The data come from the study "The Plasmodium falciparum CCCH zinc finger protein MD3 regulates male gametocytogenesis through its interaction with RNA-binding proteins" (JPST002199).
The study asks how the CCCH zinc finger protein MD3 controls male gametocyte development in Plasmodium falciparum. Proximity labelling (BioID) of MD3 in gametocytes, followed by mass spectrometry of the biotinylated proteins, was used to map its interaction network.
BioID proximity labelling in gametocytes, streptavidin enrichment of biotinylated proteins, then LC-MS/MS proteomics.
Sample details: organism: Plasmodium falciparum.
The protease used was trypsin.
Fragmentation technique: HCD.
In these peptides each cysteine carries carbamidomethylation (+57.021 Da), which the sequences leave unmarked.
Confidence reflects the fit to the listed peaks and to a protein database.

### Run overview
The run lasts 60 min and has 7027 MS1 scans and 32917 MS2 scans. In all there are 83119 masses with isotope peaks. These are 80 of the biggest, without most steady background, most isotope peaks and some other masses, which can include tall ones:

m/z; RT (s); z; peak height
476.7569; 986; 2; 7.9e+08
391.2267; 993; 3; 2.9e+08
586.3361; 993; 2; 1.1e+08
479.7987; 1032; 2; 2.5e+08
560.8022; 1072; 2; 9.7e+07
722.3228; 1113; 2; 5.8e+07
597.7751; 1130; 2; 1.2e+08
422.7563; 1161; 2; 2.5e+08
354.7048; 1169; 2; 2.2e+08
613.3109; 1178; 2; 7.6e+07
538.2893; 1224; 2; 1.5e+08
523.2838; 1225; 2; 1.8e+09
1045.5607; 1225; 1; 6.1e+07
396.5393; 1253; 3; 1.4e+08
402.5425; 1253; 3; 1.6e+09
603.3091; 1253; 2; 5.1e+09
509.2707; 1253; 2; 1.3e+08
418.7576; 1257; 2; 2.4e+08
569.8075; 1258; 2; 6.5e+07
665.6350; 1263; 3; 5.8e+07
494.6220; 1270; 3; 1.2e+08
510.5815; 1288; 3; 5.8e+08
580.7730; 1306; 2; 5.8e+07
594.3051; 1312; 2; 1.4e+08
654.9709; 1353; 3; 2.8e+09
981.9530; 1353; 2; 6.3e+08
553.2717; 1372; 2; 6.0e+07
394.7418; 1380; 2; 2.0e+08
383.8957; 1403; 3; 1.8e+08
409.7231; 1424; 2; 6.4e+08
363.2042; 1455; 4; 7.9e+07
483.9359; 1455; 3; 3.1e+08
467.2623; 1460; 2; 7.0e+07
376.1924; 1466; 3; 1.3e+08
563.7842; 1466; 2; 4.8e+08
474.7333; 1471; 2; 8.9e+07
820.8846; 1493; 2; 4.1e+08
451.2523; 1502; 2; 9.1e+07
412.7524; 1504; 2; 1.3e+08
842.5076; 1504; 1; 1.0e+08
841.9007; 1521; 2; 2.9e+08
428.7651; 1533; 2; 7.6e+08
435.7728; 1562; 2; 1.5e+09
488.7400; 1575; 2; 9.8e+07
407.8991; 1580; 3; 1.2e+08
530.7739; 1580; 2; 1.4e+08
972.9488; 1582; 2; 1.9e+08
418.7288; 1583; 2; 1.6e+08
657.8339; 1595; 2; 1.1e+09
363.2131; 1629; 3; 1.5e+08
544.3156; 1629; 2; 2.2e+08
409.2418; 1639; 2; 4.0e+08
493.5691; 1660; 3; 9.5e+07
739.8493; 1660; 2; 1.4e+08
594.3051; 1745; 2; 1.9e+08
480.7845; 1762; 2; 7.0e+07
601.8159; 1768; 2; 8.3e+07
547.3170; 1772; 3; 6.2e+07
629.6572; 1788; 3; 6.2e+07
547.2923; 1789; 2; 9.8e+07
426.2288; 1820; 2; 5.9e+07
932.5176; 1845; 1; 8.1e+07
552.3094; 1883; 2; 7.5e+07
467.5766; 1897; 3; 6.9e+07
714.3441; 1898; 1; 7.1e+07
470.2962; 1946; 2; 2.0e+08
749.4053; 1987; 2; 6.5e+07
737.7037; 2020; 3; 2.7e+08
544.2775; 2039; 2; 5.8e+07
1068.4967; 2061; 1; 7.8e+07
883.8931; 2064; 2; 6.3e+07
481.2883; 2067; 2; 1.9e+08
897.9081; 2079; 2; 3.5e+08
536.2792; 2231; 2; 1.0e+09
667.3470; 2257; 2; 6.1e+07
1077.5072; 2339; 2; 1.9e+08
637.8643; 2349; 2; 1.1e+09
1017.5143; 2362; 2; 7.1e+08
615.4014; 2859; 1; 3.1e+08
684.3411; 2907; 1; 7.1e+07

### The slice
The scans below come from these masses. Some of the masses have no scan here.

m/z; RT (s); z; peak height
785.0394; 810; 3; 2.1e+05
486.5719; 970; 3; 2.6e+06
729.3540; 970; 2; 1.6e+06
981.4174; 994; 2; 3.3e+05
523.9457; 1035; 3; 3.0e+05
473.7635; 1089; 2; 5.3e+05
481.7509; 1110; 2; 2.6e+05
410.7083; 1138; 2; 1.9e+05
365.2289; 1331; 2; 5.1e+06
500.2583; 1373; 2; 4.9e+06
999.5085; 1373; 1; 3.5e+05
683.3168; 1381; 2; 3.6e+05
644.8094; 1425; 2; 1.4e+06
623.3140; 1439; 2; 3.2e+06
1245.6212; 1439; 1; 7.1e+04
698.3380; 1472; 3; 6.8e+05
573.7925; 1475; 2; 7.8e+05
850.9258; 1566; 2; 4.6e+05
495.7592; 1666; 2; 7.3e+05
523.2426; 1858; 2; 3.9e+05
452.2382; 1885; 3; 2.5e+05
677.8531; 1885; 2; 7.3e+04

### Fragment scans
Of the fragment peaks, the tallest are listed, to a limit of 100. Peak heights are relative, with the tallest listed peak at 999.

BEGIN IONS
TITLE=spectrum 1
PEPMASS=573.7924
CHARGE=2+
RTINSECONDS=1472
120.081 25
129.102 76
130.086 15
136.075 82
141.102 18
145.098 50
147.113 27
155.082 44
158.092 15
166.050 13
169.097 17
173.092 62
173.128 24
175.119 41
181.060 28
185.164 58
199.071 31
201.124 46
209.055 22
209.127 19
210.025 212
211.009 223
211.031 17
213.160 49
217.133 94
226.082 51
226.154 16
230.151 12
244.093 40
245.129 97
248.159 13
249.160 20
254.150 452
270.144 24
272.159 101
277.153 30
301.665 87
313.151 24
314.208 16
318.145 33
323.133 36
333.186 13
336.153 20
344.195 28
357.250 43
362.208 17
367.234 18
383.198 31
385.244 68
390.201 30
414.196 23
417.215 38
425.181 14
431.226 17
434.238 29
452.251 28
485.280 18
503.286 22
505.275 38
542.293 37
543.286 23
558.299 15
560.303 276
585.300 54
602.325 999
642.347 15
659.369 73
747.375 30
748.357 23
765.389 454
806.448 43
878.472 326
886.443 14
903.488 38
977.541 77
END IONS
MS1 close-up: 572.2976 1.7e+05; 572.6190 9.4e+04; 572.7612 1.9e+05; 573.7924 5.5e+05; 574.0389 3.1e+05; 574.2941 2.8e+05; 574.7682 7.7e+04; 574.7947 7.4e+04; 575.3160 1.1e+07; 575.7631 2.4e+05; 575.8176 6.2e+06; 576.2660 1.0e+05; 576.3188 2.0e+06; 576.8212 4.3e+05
Shortlist:
1) ENPFVPTNTK, 0.99
Fragment assignments:
- 120.081: immonium F
- 129.102: y(1)-H2O
- 130.086: y(1)-NH3
- 147.113: y(1)
- 226.082: b(2)-H2O
- 230.151: y(2)-H2O
- 244.093: b(2)
- 248.159: y(2)
- 313.151: a(3)
- 323.133: b(3)-H2O
- 344.195: y(3)-H2O
- 362.208: y(3)
- 452.251: y(8)++
- 542.293: y(5)-H2O
- 543.286: y(5)-NH3
- 560.303: y(5)
- 642.347: y(6)-NH3
- 659.369: y(6)
- 806.448: y(7)
- 903.488: y(8)

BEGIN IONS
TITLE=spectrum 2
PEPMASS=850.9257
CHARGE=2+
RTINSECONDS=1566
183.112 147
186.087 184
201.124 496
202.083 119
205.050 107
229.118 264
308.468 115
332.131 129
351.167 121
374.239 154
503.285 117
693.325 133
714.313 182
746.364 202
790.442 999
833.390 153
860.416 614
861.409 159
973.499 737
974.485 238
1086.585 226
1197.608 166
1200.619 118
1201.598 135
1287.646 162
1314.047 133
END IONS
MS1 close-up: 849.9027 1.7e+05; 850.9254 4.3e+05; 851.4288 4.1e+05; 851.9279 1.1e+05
Shortlist:
1) EVANSNILNDQENIK, 0.99
Fragment assignments:
- 186.087: internal-AN
- 201.124: a(2)
- 202.083: internal-NS
- 229.118: b(2)
- 374.239: y(3)
- 503.285: y(4)
- 746.364: y(6)
- 860.416: y(7)
- 973.499: y(8)
- 1086.585: y(9)
- 1200.619: y(10)
- 1287.646: y(11)

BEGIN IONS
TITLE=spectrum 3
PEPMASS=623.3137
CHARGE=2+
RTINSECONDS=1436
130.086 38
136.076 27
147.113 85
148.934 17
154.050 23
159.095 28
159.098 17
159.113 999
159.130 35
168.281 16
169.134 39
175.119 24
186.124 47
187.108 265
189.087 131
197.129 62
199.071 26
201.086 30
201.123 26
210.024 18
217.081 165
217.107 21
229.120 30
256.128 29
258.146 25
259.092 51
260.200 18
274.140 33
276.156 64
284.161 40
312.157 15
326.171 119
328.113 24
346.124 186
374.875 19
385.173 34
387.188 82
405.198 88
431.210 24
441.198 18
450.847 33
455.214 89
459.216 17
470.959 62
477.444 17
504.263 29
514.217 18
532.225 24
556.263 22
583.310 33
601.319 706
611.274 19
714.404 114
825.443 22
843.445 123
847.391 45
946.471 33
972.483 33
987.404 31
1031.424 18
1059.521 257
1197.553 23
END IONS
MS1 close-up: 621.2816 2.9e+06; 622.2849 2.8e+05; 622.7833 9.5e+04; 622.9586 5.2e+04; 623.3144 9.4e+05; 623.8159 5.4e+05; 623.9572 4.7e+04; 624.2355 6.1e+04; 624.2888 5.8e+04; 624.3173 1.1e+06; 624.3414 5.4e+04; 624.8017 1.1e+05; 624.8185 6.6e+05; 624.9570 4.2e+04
Shortlist:
1) SVSEEIPVEEK, 0.99
Fragment assignments:
- 130.086: y(1)-NH3
- 147.113: y(1)
- 159.113: a(2)
- 169.134: internal-PV-CO
- 187.108: b(2)
- 189.087: internal-SE-CO
- 197.129: internal-PV
- 199.071: internal-SE-H2O
- 201.123: internal-VE-CO
- 217.081: internal-SE
- 229.120: internal-VE
- 256.128: b(3)-H2O
- 258.146: y(2)-H2O
- 259.092: internal-EE
- 274.140: b(3)
- 276.156: y(2)
- 326.171: internal-PVE
- 328.113: internal-SEE-H2O
- 346.124: internal-SEE
- 385.173: b(4)-H2O
- 387.188: y(3)-H2O
- 405.198: y(3)
- 455.214: internal-PVEE
- 504.263: y(4)
- 514.217: b(5)-H2O
- 532.225: b(5)
- 583.310: y(5)-H2O
- 601.319: y(5)
- 714.404: y(6)
- 825.443: y(7)-H2O
- 843.445: y(7)
- 972.483: y(8)
- 1059.521: y(9)

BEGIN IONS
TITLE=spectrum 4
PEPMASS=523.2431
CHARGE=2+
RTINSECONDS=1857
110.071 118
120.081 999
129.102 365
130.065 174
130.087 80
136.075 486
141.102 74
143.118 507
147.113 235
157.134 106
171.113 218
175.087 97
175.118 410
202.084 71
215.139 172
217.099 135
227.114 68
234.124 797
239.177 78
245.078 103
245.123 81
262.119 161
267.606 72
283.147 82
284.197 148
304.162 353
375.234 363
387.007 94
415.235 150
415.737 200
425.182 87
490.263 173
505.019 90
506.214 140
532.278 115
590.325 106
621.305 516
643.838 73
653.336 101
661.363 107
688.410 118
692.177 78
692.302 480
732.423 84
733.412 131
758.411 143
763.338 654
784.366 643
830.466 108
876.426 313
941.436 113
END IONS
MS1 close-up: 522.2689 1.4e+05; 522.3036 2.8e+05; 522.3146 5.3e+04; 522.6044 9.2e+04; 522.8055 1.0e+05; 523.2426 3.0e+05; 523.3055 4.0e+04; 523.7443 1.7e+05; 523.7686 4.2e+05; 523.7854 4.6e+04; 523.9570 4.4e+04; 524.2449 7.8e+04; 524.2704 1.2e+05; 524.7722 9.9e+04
Shortlist:
1) NFYMDLSR, 0.99
Fragment assignments:
- 120.081: immonium F
- 136.075: immonium Y
- 175.118: y(1)
- 234.124: a(2)
- 245.123: y(2)-NH3
- 262.119: b(2)
- 375.234: y(3)
- 425.182: b(3)
- 490.263: y(4)
- 621.305: y(5)
- 784.366: y(6)
Likely co-fragmented peptide: GILACLDER (2+), giving b(2) 171.113, b(3) 284.197, y(2) 304.162, y(5) 692.302, y(6) 763.338, y(7) 876.426

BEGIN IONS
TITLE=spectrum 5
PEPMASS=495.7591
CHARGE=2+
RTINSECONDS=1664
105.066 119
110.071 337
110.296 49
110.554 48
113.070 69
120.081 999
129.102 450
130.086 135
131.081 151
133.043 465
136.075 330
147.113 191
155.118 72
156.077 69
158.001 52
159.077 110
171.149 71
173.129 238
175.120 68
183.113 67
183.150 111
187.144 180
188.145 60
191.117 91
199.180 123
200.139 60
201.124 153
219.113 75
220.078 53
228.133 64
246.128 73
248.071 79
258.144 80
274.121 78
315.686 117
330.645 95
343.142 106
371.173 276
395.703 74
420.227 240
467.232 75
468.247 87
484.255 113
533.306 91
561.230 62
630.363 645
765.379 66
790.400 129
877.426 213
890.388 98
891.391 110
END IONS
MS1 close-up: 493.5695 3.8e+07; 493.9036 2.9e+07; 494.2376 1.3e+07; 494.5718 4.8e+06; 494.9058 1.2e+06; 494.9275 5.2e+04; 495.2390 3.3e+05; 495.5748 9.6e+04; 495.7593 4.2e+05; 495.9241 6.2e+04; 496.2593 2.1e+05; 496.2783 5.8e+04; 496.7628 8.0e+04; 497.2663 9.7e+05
Shortlist:
1) LSCPICLK, 0.99
Fragment assignments:
- 129.102: y(1)-H2O
- 130.086: y(1)-NH3
- 133.043: immonium C(cam)
- 147.113: y(1)
- 173.129: a(2)
- 183.113: b(2)-H2O
- 201.124: b(2)
- 315.686: y(5)++
- 343.142: b(3)-H2O
- 371.173: internal-CPI
- 395.703: y(6)++
- 420.227: y(3)
- 484.255: internal-PICL
- 533.306: y(4)
- 630.363: y(5)
- 790.400: y(6)
- 877.426: y(7)

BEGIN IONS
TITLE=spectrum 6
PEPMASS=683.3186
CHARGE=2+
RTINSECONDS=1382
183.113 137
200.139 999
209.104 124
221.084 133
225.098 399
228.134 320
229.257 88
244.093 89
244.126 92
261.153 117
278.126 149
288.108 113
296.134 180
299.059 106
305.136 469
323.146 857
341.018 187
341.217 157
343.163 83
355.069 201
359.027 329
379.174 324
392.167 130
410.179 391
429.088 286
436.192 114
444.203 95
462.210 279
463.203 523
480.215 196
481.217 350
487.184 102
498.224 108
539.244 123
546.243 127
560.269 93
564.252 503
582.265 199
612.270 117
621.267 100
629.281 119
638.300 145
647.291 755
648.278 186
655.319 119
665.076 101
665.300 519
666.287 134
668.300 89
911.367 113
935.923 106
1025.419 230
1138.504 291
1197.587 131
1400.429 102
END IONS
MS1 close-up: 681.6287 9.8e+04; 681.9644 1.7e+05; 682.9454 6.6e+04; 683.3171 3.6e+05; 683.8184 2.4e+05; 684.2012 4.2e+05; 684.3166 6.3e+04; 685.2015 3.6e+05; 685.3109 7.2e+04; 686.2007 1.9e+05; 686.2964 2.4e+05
Shortlist:
1) NLLNNEEYDNK, 0.99
Fragment assignments:
- 200.139: a(2)
- 228.134: b(2)
- 244.126: y(2)-NH3
- 261.153: y(2)
- 341.217: b(3)
- 539.244: y(4)
- 668.300: y(5)
- 911.367: y(7)
- 1025.419: y(8)
- 1138.504: y(9)

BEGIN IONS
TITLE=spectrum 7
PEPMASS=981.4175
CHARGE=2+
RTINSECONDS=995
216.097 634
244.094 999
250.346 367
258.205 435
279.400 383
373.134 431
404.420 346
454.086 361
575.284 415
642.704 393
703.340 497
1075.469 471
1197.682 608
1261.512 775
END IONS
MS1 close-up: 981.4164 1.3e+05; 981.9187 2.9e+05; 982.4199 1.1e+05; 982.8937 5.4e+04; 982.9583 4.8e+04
Shortlist:
1) NEETNLDANEEQNNEAK, 0.90
Fragment assignments:
- 216.097: a(2)
- 244.094: b(2)
- 373.134: b(3)
- 575.284: y(5)
- 703.340: y(6)
- 1075.469: y(9)
- 1261.512: y(11)

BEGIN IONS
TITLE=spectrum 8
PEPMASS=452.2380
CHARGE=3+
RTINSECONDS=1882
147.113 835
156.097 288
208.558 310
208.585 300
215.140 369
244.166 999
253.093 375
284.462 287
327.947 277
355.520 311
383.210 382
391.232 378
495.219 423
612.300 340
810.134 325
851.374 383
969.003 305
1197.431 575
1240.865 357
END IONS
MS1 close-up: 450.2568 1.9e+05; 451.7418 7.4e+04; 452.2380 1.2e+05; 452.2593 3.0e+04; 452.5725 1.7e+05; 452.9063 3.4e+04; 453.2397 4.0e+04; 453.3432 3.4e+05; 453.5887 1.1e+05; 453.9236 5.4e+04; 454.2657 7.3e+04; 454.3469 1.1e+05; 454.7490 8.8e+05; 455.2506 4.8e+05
Shortlist:
1) LEDHIENIFPK, 0.99
Fragment assignments:
- 147.113: y(1)
- 215.140: a(2)
- 244.166: y(2)
- 253.093: internal-DH
- 391.232: y(3)
- 495.219: b(4)
- 612.300: y(10)-H2O++

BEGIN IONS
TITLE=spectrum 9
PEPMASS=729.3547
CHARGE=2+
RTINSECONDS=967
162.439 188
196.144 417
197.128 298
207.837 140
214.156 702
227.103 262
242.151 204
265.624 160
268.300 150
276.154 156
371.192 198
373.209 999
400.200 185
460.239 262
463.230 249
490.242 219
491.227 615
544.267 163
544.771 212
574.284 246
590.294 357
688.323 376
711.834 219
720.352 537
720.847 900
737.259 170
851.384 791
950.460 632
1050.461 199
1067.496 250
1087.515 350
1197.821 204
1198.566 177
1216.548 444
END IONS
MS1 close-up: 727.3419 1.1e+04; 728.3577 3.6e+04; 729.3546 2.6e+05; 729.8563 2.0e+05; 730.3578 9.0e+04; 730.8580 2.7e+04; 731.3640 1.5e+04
Shortlist:
1) QIEHVYNNSPEK, 0.99
Fragment assignments:
- 214.156: a(2)
- 227.103: internal-PE
- 242.151: b(2)
- 276.154: y(2)
- 371.192: b(3)
- 373.209: y(3)
- 400.200: internal-HVY
- 460.239: y(4)
- 490.242: b(4)-H2O
- 491.227: b(4)-NH3
- 544.267: y(9)++
- 544.771: y(9)++ isotope
- 574.284: y(5)
- 590.294: b(5)-NH3
- 688.323: y(6)
- 720.352: precursor-H2O++
- 720.847: precursor-NH3++
- 851.384: y(7)
- 950.460: y(8)
- 1067.496: b(9)-H2O
- 1087.515: y(9)
- 1198.566: y(10)-H2O
- 1216.548: y(10)

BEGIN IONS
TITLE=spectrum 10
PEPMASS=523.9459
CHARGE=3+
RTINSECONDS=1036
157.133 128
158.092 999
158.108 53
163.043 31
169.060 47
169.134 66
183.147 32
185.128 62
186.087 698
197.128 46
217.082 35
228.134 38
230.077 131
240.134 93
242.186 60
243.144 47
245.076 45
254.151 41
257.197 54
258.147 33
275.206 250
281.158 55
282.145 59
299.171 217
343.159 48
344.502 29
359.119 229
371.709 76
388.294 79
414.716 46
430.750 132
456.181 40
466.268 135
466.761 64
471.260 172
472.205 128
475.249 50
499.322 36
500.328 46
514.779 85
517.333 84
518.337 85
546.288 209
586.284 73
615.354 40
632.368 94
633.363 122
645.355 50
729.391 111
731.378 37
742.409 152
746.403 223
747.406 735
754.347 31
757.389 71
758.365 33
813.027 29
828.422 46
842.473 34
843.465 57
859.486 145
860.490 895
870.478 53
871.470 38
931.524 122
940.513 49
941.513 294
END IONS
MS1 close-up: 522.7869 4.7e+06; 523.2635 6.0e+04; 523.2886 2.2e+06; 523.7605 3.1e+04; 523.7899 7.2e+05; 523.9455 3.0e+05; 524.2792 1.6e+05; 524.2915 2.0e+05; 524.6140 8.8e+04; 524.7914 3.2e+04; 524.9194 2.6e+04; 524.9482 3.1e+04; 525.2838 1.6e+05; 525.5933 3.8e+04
Shortlist:
1) NKKNDLDPVAAQEK, 0.90
Fragment assignments:
- 243.144: b(2)
- 258.147: y(2)-H2O
- 371.709: y(7)++
- 414.716: b(7)++
- 475.249: y(4)
- 546.288: y(5)
- 645.355: y(6)
- 742.409: y(7)
- 828.422: b(7)

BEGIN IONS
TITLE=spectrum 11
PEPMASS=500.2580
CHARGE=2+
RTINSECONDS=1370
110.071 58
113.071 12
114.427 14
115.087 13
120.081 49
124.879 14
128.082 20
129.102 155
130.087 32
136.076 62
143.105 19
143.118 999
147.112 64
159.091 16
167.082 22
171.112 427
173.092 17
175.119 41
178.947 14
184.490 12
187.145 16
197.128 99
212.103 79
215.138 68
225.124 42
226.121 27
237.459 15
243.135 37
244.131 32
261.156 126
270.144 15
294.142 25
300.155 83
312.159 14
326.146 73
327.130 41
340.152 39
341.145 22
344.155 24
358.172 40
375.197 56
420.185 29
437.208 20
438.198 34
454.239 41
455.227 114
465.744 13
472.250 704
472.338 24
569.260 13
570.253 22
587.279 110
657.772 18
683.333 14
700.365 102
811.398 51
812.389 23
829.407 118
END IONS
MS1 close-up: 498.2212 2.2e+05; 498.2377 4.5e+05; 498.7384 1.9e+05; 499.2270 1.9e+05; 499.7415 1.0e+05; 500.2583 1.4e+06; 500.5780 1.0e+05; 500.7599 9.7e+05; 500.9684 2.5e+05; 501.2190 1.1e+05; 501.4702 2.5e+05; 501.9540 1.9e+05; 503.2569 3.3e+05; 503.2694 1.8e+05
Shortlist:
1) GLELDPNNK, 0.99
Fragment assignments:
- 129.102: y(1)-H2O
- 130.087: y(1)-NH3
- 143.118: a(2)
- 147.112: y(1)
- 171.112: b(2)
- 212.103: internal-PN
- 215.138: internal-LE-CO
- 225.124: internal-LE-H2O
- 243.135: internal-LE
- 244.131: y(2)-NH3
- 261.156: y(2)
- 294.142: y(5)++
- 300.155: b(3)
- 326.146: internal-PNN
- 327.130: internal-DPN
- 358.172: y(3)-NH3
- 375.197: y(3)
- 454.239: y(4)-H2O
- 455.227: y(4)-NH3
- 472.250: y(4)
- 569.260: y(5)-H2O
- 570.253: y(5)-NH3
- 587.279: y(5)
- 683.333: y(6)-NH3
- 700.365: y(6)
- 811.398: y(7)-H2O
- 829.407: y(7)

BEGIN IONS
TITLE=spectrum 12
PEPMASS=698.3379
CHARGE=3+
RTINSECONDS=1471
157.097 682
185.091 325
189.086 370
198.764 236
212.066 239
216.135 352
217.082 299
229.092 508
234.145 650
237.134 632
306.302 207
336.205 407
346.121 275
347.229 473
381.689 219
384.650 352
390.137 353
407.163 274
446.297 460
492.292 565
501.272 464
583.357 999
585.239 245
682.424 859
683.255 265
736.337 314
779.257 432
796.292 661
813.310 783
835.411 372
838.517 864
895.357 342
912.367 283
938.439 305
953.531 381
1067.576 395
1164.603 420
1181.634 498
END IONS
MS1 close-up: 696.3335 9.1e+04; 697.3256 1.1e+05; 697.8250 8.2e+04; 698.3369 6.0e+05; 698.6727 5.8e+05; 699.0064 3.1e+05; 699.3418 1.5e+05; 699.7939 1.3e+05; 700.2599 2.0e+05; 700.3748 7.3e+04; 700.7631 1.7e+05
Shortlist:
1) SPGNDNNNVNNDGVVHVLSK, 0.98
Fragment assignments:
- 157.097: a(2)
- 185.091: b(2)
- 216.135: y(2)-H2O
- 229.092: internal-NN
- 234.145: y(2)
- 237.134: internal-VH
- 336.205: internal-VVH
- 347.229: y(3)
- 446.297: y(4)
- 583.357: y(5)
- 682.424: y(6)
- 796.292: b(8)-NH3
- 813.310: b(8)
- 838.517: y(8)
- 895.357: b(9)-NH3
- 912.367: b(9)
- 953.531: y(9)
- 1067.576: y(10)
- 1164.603: y(11)-NH3
- 1181.634: y(11)

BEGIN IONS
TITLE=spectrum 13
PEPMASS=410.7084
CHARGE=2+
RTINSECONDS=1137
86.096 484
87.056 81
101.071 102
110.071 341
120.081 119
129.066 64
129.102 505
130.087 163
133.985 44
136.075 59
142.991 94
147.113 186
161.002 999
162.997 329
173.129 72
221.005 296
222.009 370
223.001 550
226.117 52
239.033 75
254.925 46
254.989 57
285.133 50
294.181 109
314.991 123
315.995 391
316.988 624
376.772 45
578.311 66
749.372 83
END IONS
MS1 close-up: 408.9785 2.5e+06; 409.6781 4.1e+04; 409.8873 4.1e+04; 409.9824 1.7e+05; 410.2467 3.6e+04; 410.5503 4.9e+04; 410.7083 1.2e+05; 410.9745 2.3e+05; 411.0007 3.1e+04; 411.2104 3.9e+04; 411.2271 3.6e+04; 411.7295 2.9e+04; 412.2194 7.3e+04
Shortlist:
1) AGNFHFK, 0.98
Fragment assignments:
- 87.056: immonium N
- 101.071: a(2)
- 110.071: immonium H
- 120.081: immonium F
- 129.066: b(2)
- 129.102: y(1)-H2O
- 130.087: y(1)-NH3
- 147.113: y(1)
- 294.181: y(2)
- 578.311: y(4)
- 749.372: y(6)

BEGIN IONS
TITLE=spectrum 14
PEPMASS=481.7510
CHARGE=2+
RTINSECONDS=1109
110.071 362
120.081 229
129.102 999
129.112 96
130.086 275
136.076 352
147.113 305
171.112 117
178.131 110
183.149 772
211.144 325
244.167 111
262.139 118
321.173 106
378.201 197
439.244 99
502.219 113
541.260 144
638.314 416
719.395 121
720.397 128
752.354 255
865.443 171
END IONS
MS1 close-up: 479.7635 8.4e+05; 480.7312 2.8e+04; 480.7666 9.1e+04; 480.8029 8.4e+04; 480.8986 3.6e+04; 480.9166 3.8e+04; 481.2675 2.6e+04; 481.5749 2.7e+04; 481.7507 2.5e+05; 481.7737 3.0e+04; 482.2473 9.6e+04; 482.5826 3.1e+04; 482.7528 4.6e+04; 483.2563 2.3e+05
Shortlist:
1) PLNPYGSSK, 0.99
Fragment assignments:
- 129.102: y(1)-H2O
- 130.086: y(1)-NH3
- 136.076: immonium Y
- 147.113: y(1)
- 183.149: a(2)
- 211.144: b(2)
- 321.173: y(3)
- 378.201: y(4)
- 541.260: y(5)
- 638.314: y(6)
- 752.354: y(7)
- 865.443: y(8)

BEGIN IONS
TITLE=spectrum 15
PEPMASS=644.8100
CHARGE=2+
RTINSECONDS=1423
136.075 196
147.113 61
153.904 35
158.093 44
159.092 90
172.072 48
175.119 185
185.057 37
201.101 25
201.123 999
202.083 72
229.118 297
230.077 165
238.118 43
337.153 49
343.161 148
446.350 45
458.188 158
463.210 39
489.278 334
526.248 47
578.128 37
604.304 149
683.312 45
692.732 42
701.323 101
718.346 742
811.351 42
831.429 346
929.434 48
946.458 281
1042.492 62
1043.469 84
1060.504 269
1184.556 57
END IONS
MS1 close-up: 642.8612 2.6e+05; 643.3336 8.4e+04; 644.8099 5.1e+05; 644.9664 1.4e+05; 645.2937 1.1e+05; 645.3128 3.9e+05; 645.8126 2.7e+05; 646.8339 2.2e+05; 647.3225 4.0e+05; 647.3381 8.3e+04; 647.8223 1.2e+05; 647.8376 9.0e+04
Shortlist:
1) DLNDINDSNIR, 0.99
Fragment assignments:
- 158.093: y(1)-NH3
- 175.119: y(1)
- 201.123: a(2)
- 202.083: internal-SN
- 229.118: b(2)
- 230.077: internal-ND
- 343.161: b(3)
- 458.188: b(4)
- 489.278: y(4)
- 604.304: y(5)
- 701.323: y(6)-NH3
- 718.346: y(6)
- 831.429: y(7)
- 929.434: y(8)-NH3
- 946.458: y(8)
- 1042.492: y(9)-H2O
- 1043.469: y(9)-NH3
- 1060.504: y(9)

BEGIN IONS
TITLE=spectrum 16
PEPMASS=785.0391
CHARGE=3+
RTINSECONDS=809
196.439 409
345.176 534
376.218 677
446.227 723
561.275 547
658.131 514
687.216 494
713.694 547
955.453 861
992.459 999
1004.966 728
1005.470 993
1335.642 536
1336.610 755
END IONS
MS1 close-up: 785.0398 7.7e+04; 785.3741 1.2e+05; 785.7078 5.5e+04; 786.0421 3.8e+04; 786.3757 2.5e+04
Shortlist:
1) TDKTGASTNAATNKGQCAAEGATK, 0.60
Fragment assignments:
- 345.176: b(3)
- 376.218: y(4)
- 446.227: b(4)
- 992.459: y(10)
- 1004.966: y(21)++
- 1005.470: y(21)++ isotope
- 1335.642: y(13)

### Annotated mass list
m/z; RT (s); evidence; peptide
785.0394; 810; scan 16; TDKTGASTNAATNKGQCAAEGATK (uncertain)
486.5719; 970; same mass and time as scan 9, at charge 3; QIEHVYNNSPEK
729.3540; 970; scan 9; QIEHVYNNSPEK
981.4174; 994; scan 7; NEETNLDANEEQNNEAK
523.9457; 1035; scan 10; NKKNDLDPVAAQEK
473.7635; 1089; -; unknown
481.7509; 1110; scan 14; PLNPYGSSK
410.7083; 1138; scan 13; AGNFHFK
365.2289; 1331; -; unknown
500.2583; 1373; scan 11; GLELDPNNK
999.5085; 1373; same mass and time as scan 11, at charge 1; GLELDPNNK
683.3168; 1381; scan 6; NLLNNEEYDNK
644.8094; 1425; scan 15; DLNDINDSNIR
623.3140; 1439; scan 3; SVSEEIPVEEK
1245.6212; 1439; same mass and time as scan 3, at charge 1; SVSEEIPVEEK
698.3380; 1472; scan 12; SPGNDNNNVNNDGVVHVLSK
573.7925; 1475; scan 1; ENPFVPTNTK
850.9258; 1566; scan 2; EVANSNILNDQENIK
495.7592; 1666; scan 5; LSCPICLK
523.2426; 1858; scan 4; NFYMDLSR
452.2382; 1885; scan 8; LEDHIENIFPK
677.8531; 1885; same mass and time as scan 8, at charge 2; LEDHIENIFPK